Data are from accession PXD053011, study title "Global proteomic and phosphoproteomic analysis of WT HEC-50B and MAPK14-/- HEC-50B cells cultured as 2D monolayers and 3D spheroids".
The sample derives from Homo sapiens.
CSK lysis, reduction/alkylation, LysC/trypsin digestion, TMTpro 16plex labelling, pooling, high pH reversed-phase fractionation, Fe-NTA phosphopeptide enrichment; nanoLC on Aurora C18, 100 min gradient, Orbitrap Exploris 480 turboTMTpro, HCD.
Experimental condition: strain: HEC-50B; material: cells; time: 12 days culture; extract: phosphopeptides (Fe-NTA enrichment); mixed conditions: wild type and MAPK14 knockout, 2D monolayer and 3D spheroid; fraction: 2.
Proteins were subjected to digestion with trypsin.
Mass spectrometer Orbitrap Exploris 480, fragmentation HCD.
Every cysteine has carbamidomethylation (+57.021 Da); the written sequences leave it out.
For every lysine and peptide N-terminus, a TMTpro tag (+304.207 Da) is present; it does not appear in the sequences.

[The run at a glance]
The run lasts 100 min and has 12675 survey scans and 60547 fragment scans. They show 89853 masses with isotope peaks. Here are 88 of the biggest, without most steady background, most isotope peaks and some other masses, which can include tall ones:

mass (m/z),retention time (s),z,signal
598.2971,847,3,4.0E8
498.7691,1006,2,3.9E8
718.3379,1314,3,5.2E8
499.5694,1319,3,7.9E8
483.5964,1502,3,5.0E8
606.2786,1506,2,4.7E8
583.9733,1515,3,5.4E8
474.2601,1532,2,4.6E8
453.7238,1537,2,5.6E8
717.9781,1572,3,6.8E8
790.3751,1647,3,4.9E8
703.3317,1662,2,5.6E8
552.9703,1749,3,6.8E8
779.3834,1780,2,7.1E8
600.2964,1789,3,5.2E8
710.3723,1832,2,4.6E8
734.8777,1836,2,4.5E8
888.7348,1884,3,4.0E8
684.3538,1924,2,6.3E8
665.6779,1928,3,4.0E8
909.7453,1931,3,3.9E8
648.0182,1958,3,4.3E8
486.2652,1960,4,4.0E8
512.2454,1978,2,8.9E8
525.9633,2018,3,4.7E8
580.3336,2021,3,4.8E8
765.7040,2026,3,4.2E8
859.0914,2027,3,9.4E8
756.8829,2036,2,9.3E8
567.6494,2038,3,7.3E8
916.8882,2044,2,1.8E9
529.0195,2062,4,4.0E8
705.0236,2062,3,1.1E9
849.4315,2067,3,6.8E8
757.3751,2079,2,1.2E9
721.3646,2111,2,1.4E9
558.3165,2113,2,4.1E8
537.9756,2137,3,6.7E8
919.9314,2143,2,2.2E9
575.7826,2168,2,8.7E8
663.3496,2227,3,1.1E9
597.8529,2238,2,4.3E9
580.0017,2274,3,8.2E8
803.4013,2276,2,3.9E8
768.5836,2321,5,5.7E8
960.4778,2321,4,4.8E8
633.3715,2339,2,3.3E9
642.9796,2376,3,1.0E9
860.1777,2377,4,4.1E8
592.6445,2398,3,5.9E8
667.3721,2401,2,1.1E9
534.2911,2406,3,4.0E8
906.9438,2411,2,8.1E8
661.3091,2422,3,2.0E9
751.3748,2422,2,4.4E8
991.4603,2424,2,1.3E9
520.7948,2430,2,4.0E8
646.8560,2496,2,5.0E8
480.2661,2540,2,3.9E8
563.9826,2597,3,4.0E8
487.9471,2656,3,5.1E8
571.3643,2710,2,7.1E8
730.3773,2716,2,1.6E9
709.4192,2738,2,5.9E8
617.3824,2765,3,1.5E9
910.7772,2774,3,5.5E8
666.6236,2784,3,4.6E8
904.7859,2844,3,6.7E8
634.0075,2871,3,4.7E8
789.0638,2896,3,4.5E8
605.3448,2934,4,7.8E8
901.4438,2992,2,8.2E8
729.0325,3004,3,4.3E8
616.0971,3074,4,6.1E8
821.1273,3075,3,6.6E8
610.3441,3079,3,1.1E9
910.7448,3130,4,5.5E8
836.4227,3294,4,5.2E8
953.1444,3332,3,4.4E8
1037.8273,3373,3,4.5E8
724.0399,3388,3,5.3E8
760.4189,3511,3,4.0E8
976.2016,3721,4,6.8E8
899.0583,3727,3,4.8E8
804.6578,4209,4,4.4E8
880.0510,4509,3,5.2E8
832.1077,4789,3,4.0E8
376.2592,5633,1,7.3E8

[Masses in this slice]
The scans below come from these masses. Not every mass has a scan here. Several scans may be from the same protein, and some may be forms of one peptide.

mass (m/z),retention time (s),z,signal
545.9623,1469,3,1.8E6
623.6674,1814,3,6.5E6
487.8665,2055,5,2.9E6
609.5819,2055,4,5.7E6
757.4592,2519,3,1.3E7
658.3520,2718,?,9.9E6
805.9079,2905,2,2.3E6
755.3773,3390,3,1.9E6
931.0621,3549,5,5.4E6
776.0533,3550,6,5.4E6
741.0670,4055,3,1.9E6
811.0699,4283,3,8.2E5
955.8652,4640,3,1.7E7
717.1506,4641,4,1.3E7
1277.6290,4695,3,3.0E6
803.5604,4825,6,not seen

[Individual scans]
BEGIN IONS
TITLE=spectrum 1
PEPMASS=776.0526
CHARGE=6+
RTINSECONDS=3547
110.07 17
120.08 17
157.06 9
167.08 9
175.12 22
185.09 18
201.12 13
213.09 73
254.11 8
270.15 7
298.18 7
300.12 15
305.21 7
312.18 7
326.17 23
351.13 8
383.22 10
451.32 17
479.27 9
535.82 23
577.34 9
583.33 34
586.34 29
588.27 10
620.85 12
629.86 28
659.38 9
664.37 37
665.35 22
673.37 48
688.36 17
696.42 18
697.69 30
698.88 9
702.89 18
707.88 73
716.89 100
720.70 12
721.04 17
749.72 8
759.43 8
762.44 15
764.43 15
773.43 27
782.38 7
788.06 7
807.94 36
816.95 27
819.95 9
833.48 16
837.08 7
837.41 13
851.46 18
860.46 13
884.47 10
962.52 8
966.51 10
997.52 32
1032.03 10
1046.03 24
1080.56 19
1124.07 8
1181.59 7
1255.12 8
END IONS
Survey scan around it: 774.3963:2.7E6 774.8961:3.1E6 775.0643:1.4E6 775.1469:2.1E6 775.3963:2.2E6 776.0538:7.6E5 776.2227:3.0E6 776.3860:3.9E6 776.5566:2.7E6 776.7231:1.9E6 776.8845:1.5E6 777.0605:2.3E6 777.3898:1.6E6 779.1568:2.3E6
Labelled peaks: 175.12 is y(1) +R, 312.18 is y(2) +H, 383.22 is y(3) +A, 583.33 is y(5) +SL, 696.42 is y(6) +I, 833.48 is y(7) +H, 962.52 is y(8) +E, 762.44 is y(10) 2+ +KE, 819.95 is y(11) 2+ +D, 884.47 is y(12) 2+ +E, 997.52 is y(14) 2+ +PE, 665.35 is y(14) 3+, 782.38 is y(17) 3+ +SPS(ph), 479.27 is b(6) 2+, 535.82 is b(7) 2+ +L, 586.34 is b(8) 2+ +T, 629.86 is b(9) 2+ +S, 673.37 is b(10) 2+ +S, 716.89 is b(11) 2+ +S, 773.43 is b(12) 2+ +L, 816.95 is b(13) 2+ +S, 860.46 is b(14) 2+ +S, 966.51 is b(16) 2+ +PD, 1032.03 is y(15)-H3PO4 2+, 1080.56 is y(16)-H3PO4 2+, 1124.07 is y(17)-H3PO4 2+, 1181.59 is y(18)-H3PO4 2+, 1255.12 is y(19)-H3PO4 2+, 577.34 is b(8)-H2O 2+, 620.85 is b(9)-H2O 2+, 664.37 is b(10)-H2O 2+, 707.88 is b(11)-H2O 2+, 764.43 is b(12)-H2O 2+, 807.94 is b(13)-H2O 2+, 851.46 is b(14)-H2O 2+, 167.08 is int(PS-H2O), 185.09 is int(PS), 201.12 is int(SL), 213.09 is int(PD), 300.12 is int(SPD), 326.17 is int(PDI), 588.27 is int(PDIFD), 110.07 is H immonium, 120.08 is F immonium, 305.21 is tag ion
Best candidate: RPPSQSLTSSSLSSPDIFDSPS(ph)PEEDKEEHISLAHR (probable, 95%)

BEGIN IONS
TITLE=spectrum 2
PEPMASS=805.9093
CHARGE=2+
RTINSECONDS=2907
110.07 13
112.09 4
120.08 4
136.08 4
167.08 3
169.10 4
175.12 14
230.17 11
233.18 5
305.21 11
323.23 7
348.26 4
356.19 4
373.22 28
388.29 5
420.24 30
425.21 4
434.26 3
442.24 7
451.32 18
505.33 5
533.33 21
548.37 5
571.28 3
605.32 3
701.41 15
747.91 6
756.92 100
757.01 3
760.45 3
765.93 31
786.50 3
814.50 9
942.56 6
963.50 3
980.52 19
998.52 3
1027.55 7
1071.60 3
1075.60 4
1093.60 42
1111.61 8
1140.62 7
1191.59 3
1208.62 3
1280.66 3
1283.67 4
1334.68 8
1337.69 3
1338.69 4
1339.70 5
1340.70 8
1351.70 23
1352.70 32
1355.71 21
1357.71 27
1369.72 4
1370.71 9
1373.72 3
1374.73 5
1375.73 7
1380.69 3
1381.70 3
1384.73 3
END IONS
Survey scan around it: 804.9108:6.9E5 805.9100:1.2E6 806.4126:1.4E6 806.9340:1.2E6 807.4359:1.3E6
Labelled peaks: 175.12 is y(1) +R, 373.22 is y(3) +PT, 420.24 is b(1) +D, 533.33 is b(2) +L, 701.41 is b(4) +PA, 814.50 is b(5) +I, 942.56 is b(6) +Q, 1071.60 is b(7) +E, 356.19 is y(3)-NH3, 442.24 is y(4)-H3PO4, 571.28 is y(5)-H3PO4, 980.52 is y(9)-H3PO4, 1093.60 is y(10)-H3PO4, 1140.62 is b(8)-H3PO4, 505.33 is a(2), 786.50 is a(5), 756.92 is prec-H3PO4 2+, 169.10 is int(PA), 112.09 is R-NH3 immonium, 305.21 is tag ion
Best candidate: DLPAIQES(ph)PTR (secure, 99%)

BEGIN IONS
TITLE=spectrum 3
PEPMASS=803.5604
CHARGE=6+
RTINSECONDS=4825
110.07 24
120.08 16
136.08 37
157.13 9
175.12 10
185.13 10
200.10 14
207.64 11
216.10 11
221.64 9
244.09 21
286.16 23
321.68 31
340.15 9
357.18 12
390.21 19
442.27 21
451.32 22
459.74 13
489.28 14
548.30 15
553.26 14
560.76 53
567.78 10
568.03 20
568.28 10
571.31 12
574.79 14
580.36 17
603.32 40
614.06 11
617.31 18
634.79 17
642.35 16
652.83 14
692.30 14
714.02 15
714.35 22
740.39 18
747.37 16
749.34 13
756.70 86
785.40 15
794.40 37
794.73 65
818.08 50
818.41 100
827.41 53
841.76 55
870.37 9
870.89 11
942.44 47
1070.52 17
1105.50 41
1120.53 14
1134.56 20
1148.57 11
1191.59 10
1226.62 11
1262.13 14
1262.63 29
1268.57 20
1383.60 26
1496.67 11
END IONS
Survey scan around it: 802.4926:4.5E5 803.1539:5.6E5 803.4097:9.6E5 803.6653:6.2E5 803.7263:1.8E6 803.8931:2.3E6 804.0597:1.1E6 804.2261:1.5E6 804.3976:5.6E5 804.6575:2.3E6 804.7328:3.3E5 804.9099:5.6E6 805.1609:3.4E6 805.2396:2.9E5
Labelled peaks: 175.12 is y(1) +R, 390.21 is y(3) +NT, 489.28 is y(4) +V, 603.32 is y(5) +N, 827.41 is y(7) +SH, 942.44 is y(8) +D, 1105.50 is y(9) +Y, 553.26 is y(9) 2+, 1268.57 is y(10) +Y, 634.79 is y(10) 2+, 1383.60 is y(11) +D, 692.30 is y(11) 2+, 1496.67 is y(12) +L, 442.27 is b(1) +H, 221.64 is b(1) 2+, 571.31 is b(2) +E, 286.16 is b(2) 2+, 642.35 is b(3) +A, 321.68 is b(3) 2+, 459.74 is b(5) 2+ +FE, 1120.53 is b(7) +SD, 560.76 is b(7) 2+, 617.31 is b(8) 2+ +L, 652.83 is b(9) 2+ +A, 1070.52 is b(16) 2+, 714.02 is b(16) 3+, 1134.56 is b(17) 2+ +Q, 756.70 is b(17) 3+, 794.40 is b(18) 3+ +I, 1226.62 is b(19) 2+ +A, 818.08 is b(19) 3+, 1262.13 is b(20) 2+ +A, 841.76 is b(20) 3+, 157.13 is int(LA-CO), 185.13 is int(LA), 200.10 is int(AQ), 216.10 is int(NT), 244.09 is int(QD), 357.18 is int(VEQ), 110.07 is H immonium, 120.08 is F immonium, 136.08 is Y immonium, 714.35 is b(16) 3+ isotope, 794.73 is b(18) 3+ isotope, 818.41 is b(19) 3+ isotope, 1262.63 is b(20) 2+ isotope
Best candidate: HEAFESDLAAHQDRVEQIAAIAQELNELDYYDSHNVNTR (secure, 99%)

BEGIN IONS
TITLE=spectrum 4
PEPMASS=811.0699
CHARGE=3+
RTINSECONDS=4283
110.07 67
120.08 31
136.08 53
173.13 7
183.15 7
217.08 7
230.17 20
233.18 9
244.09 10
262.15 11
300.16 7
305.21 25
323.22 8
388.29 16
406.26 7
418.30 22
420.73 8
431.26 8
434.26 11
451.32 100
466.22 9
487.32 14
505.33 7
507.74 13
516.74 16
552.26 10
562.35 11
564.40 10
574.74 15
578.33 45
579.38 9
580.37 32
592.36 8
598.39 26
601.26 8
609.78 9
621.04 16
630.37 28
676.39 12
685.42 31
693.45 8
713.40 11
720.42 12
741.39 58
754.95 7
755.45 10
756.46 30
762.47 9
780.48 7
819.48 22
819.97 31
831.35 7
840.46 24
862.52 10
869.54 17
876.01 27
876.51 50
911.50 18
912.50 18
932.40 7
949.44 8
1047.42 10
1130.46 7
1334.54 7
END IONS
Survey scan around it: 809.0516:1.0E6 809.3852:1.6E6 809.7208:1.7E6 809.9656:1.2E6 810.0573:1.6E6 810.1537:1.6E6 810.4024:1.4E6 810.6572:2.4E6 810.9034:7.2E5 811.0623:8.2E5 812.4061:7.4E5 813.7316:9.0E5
Labelled peaks: 451.32 is y(1) +K, 598.39 is y(2) +F, 685.42 is y(3) +S, 756.46 is y(4) +A, 869.54 is y(5) +I, 434.26 is b(1) +E, 831.35 is b(4) +T(ph)TD, 932.40 is b(5) +T, 1047.42 is b(6) +D, 1334.54 is b(9) +TAD, 741.39 is y(11)-NH3 2+, 949.44 is b(6)-H3PO4, 1130.46 is b(7)-H2O, 406.26 is a(1), 120.08 is F immonium, 305.21 is tag ion
Best candidate: ET(ph)TDTDTADQVIASFK picked at isotope +1 (uncertain, 55%) / ETT(ph)DTDTADQVIASFK picked at isotope +1 (uncertain, 40%)
Too few site-determining ions to place the modification firmly.

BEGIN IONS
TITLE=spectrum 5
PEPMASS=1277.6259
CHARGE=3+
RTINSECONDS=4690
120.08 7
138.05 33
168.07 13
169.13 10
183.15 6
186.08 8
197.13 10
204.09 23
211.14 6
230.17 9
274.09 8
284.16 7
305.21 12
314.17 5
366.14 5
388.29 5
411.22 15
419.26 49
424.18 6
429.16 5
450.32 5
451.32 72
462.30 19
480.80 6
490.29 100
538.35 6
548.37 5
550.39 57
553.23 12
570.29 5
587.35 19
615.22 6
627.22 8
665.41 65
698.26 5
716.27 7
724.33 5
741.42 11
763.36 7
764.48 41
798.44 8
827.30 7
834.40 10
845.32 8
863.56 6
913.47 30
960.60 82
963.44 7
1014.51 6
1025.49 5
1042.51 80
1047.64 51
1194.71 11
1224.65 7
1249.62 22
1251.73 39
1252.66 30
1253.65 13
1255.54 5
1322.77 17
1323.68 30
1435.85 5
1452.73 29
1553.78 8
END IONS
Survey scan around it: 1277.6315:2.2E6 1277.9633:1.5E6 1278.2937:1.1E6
Labelled peaks: 451.32 is y(1) +K, 550.39 is y(2) +V, 665.41 is y(3) +D, 764.48 is y(4) +V, 863.56 is y(5) +V, 960.60 is y(6) +P, 480.80 is y(6) 2+, 1047.64 is y(7) +S, 1194.71 is y(8) +F, 1251.73 is y(9) +G, 1322.77 is y(10) +A, 1435.85 is y(11) +L, 419.26 is b(1) +N, 490.29 is b(2) +A, 587.35 is b(3) +P, 741.42 is b(5) +PG, 798.44 is b(6) +G, 913.47 is b(7) +D, 1042.51 is b(8) +E, 1252.66 is b(10) +PL, 1323.68 is b(11) +A, 1452.73 is b(12) +E, 1553.78 is b(13) +T, 1025.49 is b(8)-NH3, 462.30 is a(2), 1014.51 is a(8), 1224.65 is a(10), 169.13 is int(PV-CO), 183.15 is int(PL-CO), 197.13 is int(PV), 211.14 is int(PL), 284.16 is int(SPV), 314.17 is int(LAE), 411.22 is int(EPLA), 424.18 is int(PPGGD), 553.23 is int(PPGGDE), 120.08 is F immonium, 305.21 is tag ion
Best candidate: NAPPGGDEPLAETES(ph)ESEAELAGFSPVVDVK picked at isotope +1 (uncertain, 50%) / NAPPGGDEPLAETESES(ph)EAELAGFSPVVDVK picked at isotope +1 (uncertain, 45%)
Too few site-determining ions to place the modification firmly.

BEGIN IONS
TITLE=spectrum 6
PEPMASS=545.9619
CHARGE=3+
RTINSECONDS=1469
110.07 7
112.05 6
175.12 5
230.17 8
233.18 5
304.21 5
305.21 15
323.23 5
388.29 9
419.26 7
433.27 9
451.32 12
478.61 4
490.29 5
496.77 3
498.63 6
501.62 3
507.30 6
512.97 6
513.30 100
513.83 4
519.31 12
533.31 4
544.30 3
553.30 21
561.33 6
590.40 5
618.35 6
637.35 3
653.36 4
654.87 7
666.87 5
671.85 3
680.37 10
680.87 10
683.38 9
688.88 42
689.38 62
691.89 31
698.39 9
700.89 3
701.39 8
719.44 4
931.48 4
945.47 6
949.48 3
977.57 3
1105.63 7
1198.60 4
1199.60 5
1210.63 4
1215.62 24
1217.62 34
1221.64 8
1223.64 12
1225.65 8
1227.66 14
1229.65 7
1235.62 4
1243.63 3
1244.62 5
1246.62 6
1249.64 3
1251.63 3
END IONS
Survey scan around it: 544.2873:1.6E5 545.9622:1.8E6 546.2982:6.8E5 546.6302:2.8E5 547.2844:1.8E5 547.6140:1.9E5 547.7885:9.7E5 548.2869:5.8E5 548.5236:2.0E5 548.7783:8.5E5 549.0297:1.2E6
Labelled peaks: 451.32 is y(1) +K, 304.21 is y(2) 2+ +R, 419.26 is y(4) 2+ +TE, 433.27 is b(1) +Q, 490.29 is b(2) +G, 561.33 is b(3) +A, 618.35 is b(4) +G, 590.40 is y(2)-NH3, 719.44 is y(3)-NH3, 977.57 is y(6)-H3PO4, 1105.63 is y(8)-H3PO4, 544.30 is b(3)-NH3, 701.39 is b(5)-H3PO4, 931.48 is b(7)-H3PO4, 513.30 is prec-H3PO4 3+, 305.21 is tag ion
Best candidate: QGAGT(ph)TERK (secure, 98%)

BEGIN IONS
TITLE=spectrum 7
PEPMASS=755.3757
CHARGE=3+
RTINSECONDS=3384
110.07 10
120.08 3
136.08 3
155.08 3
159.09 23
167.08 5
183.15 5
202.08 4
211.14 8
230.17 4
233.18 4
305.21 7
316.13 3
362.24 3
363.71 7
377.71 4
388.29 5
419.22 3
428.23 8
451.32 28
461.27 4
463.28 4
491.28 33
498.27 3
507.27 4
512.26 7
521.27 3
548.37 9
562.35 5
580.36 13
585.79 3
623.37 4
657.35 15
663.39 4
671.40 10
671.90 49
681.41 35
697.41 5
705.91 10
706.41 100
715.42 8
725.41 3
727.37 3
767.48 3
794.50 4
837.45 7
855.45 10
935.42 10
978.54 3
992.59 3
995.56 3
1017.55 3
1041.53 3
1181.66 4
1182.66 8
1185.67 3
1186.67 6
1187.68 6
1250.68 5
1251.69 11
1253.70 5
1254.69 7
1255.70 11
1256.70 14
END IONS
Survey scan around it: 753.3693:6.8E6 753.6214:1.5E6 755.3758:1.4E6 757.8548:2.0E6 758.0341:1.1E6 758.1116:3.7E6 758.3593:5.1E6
Labelled peaks: 451.32 is y(1) +K, 580.36 is y(2) +E, 681.41 is y(3) +T, 794.50 is y(4) +I, 995.56 is y(6) +SN, 362.24 is b(1) +G, 491.28 is b(2) +E, 562.35 is y(2)-H2O, 663.39 is y(3)-H2O, 978.54 is y(6)-NH3, 657.35 is b(4)-H3PO4, 855.45 is b(6)-H3PO4, 935.42 is b(6)-H2O, 1041.53 is b(7)-H3PO4, 463.28 is a(2), 159.09 is W immonium, 305.21 is tag ion
Best candidate: GEPS(ph)PTWESNITEK picked at isotope +1 (secure, 98%)

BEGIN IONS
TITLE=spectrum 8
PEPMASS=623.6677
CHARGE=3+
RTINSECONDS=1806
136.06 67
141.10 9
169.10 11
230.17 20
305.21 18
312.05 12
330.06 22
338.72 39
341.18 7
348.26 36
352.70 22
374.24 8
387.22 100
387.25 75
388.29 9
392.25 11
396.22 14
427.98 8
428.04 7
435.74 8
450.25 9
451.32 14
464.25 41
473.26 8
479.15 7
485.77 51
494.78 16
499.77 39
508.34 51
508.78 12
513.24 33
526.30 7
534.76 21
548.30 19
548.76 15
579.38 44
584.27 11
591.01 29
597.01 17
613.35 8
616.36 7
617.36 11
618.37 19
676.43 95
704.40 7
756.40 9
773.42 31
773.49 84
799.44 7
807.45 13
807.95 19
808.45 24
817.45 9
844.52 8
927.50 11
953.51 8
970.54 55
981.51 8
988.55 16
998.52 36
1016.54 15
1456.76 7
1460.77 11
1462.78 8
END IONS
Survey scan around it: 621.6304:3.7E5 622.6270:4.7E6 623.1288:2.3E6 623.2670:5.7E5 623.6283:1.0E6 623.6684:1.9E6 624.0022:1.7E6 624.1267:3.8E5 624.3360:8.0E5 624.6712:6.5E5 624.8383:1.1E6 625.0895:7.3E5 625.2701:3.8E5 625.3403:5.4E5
Labelled peaks: 451.32 is y(1) +K, 508.34 is y(2) +G, 579.38 is y(3) +A, 676.43 is y(4) +P, 338.72 is y(4) 2+, 773.49 is y(5) +P, 387.25 is y(5) 2+, 844.52 is y(6) +A, 704.40 is b(3) +RNE, 352.70 is b(3) 2+, 513.24 is b(6) 2+ +S(ph)PG, 548.76 is b(7) 2+ +A, 773.42 is b(4)-H3PO4, 387.22 is b(4)-H3PO4 2+, 435.74 is b(5)-H3PO4 2+, 927.50 is b(6)-H3PO4, 464.25 is b(6)-H3PO4 2+, 499.77 is b(7)-H3PO4 2+, 548.30 is b(8)-H3PO4 2+, 591.01 is prec-H3PO4 3+, 141.10 is int(AP-CO), 169.10 is int(AP), 305.21 is tag ion
Best candidate: RNES(ph)PGAPPAGK (secure, 99%)

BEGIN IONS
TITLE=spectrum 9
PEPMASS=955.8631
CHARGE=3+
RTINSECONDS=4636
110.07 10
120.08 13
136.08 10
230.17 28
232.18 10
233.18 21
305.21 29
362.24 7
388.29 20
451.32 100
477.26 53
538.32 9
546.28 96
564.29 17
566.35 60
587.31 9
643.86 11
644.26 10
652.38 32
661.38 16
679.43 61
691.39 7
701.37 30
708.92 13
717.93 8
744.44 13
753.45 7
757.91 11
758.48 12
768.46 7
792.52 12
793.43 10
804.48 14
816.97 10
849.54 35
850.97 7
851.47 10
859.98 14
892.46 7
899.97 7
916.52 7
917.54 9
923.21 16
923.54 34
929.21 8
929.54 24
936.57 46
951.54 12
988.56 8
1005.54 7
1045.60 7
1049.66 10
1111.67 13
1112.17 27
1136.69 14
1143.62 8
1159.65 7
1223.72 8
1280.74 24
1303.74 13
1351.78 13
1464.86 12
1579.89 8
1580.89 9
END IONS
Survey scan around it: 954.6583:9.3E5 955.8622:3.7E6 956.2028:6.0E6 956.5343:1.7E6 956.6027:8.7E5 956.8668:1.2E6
Labelled peaks: 451.32 is y(1) +K, 566.35 is y(2) +D, 679.43 is y(3) +L, 792.52 is y(4) +I, 849.54 is y(5) +G, 936.57 is y(6) +S, 1049.66 is y(7) +L, 1136.69 is y(8) +S, 1223.72 is y(9) +S, 1280.74 is y(10) +G, 1351.78 is y(11) +A, 1464.86 is y(12) +L, 1579.89 is y(13) +D, 1111.67 is y(16) 2+ +PKI, 362.24 is b(1) +G, 477.26 is b(2) +D, 644.26 is b(3) +S(ph), 587.31 is b(5) 2+ +PK, 643.86 is b(6) 2+ +I, 701.37 is b(7) 2+ +D, 757.91 is b(8) 2+ +L, 793.43 is b(9) 2+ +A, 546.28 is b(3)-H3PO4, 538.32 is b(5)-H3PO4 2+, 1303.74 is b(7)-H3PO4, 652.38 is b(7)-H3PO4 2+, 708.92 is b(8)-H3PO4 2+, 744.44 is b(9)-H3PO4 2+, 859.98 is b(12)-H3PO4 2+, 899.97 is b(12)-H2O 2+, 916.52 is b(13)-H3PO4 2+, 988.56 is b(15)-H3PO4 2+, 923.21 is prec-H3PO4 3+, 305.21 is tag ion, 923.54 is prec-H3PO4 3+ isotope, 1112.17 is y(16) 2+ isotope, 1580.89 is y(13) isotope
Best candidate: GDS(ph)PKIDLAGSSLSGILDK (secure, 99%)

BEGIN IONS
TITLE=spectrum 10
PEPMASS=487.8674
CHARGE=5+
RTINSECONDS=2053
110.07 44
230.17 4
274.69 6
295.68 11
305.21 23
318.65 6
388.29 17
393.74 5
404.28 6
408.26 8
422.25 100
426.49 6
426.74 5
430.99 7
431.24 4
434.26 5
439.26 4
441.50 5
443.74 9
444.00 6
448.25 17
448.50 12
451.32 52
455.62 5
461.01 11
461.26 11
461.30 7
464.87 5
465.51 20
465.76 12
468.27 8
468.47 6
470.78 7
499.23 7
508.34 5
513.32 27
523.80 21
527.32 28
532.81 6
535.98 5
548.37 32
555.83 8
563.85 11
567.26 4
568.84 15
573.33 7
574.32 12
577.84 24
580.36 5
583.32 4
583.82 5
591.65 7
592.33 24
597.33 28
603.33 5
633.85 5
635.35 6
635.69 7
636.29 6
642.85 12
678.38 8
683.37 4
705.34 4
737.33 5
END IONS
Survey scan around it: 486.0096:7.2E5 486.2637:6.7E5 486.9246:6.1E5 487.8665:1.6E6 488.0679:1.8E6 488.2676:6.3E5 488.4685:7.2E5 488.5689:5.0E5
Labelled peaks: 451.32 is y(1) +K, 548.37 is y(2) +P, 274.69 is y(2) 2+, 434.26 is b(1) +E, 295.68 is b(2) 2+ +R, 393.74 is b(4) 2+ +PV, 422.25 is b(5) 2+ +G, 470.78 is b(6) 2+ +P, 527.32 is b(7) 2+ +L, 577.84 is b(8) 2+ +T, 535.98 is b(12) 3+, 574.32 is b(13) 3+ +D, 523.80 is y(7)-H3PO4 2+, 592.33 is y(8)-H3PO4 2+, 642.85 is y(9)-H3PO4 2+, 573.33 is b(2)-NH3, 568.84 is b(8)-H2O 2+, 468.27 is prec-H3PO4 5+, 110.07 is H immonium, 305.21 is tag ion, 468.47 is prec-H3PO4 5+ isotope
Best candidate: ERPVGPLTHTRGDS(ph)PK (probable, 85%) / ERPVGPLTHT(ph)RGDSPK (outside chance, 10%)
Too few site-determining ions to place the modification firmly.

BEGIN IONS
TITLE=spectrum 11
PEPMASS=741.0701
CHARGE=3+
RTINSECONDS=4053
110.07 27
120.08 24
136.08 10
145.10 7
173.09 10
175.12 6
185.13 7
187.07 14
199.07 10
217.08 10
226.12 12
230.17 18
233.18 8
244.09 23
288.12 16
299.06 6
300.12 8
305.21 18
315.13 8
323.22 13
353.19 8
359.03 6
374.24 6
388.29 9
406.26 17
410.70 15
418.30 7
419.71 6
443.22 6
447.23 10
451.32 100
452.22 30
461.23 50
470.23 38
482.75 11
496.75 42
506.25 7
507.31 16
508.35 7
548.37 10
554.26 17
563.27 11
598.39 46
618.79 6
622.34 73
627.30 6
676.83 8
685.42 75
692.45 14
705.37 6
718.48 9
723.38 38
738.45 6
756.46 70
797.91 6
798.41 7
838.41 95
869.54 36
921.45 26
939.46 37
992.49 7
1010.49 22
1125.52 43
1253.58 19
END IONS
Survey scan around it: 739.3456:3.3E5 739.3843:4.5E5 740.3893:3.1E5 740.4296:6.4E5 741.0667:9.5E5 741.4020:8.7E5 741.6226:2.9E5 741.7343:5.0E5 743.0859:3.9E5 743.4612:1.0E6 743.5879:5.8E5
Labelled peaks: 451.32 is y(1) +K, 598.39 is y(2) +F, 685.42 is y(3) +S, 756.46 is y(4) +A, 869.54 is y(5) +I, 406.26 is b(1) +T, 507.31 is b(2) +T, 622.34 is b(3) +D, 723.38 is b(4) +T, 838.41 is b(5) +D, 939.46 is b(6) +T, 1010.49 is b(7) +A, 1125.52 is b(8) +D, 1253.58 is b(9) +Q, 738.45 is y(4)-H2O, 705.37 is b(4)-H2O, 921.45 is b(6)-H2O, 992.49 is b(7)-H2O, 145.10 is int(TA-CO), 173.09 is int(TA), 185.13 is int(IA), 187.07 is int(AD), 199.07 is int(TD-H2O), 217.08 is int(TD), 244.09 is int(DQ), 288.12 is int(DTA), 315.13 is int(ADQ), 120.08 is F immonium, 305.21 is tag ion
Best candidate: TTDTDTADQVIASFK (secure, 99%)

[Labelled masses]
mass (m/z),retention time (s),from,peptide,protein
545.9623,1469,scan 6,QGAGT(ph)TERK,SH3KBP1
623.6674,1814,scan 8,RNES(ph)PGAPPAGK,RGS3
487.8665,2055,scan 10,ERPVGPLTHTRGDS(ph)PK (site uncertain),SH3KBP1
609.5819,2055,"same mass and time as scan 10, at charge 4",ERPVGPLTHTRGDS(ph)PK (site uncertain),SH3KBP1
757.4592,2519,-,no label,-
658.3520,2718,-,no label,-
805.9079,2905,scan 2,DLPAIQES(ph)PTR,RGS3
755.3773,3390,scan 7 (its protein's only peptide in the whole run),GEPS(ph)PTWESNITEK picked at isotope +1,SETD5 (rests on one peptide)
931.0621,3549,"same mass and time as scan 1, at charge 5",RPPSQSLTSSSLSSPDIFDSPS(ph)PEEDKEEHISLAHR,SH3KBP1
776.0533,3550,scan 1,RPPSQSLTSSSLSSPDIFDSPS(ph)PEEDKEEHISLAHR,SH3KBP1
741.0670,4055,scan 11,TTDTDTADQVIASFK,ACTN4
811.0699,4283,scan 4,ET(ph)TDTDTADQVIASFK picked at isotope +1 (site uncertain),ACTN4
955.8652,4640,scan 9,GDS(ph)PKIDLAGSSLSGILDK,SH3KBP1
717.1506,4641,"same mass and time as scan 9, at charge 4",GDS(ph)PKIDLAGSSLSGILDK,SH3KBP1
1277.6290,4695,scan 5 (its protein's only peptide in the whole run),NAPPGGDEPLAETES(ph)ESEAELAGFSPVVDVK picked at isotope +1 (site uncertain),RETREG2 (rests on one peptide)
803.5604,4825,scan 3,HEAFESDLAAHQDRVEQIAAIAQELNELDYYDSHNVNTR,ACTN4

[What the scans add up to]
- Scans 1, 6, 9 and 10: 4 peptides of SH3 domain-containing kinase-binding protein 1 (SH3KBP1, Q96B97). These scans cover residues 350-358, 423-452 and 490-525 of its 665 residues.
- Scans 2 and 8: 2 peptides of Regulator of G-protein signaling 3 (RGS3, P49796). These scans cover residues 799-809 and 1041-1052 of its 1198 residues.
- Scans 3, 4 and 11: 3 peptides of Alpha-actinin-4 (ACTN4, O43707). These scans cover residues 456-494 and 838-853 of its 911 residues.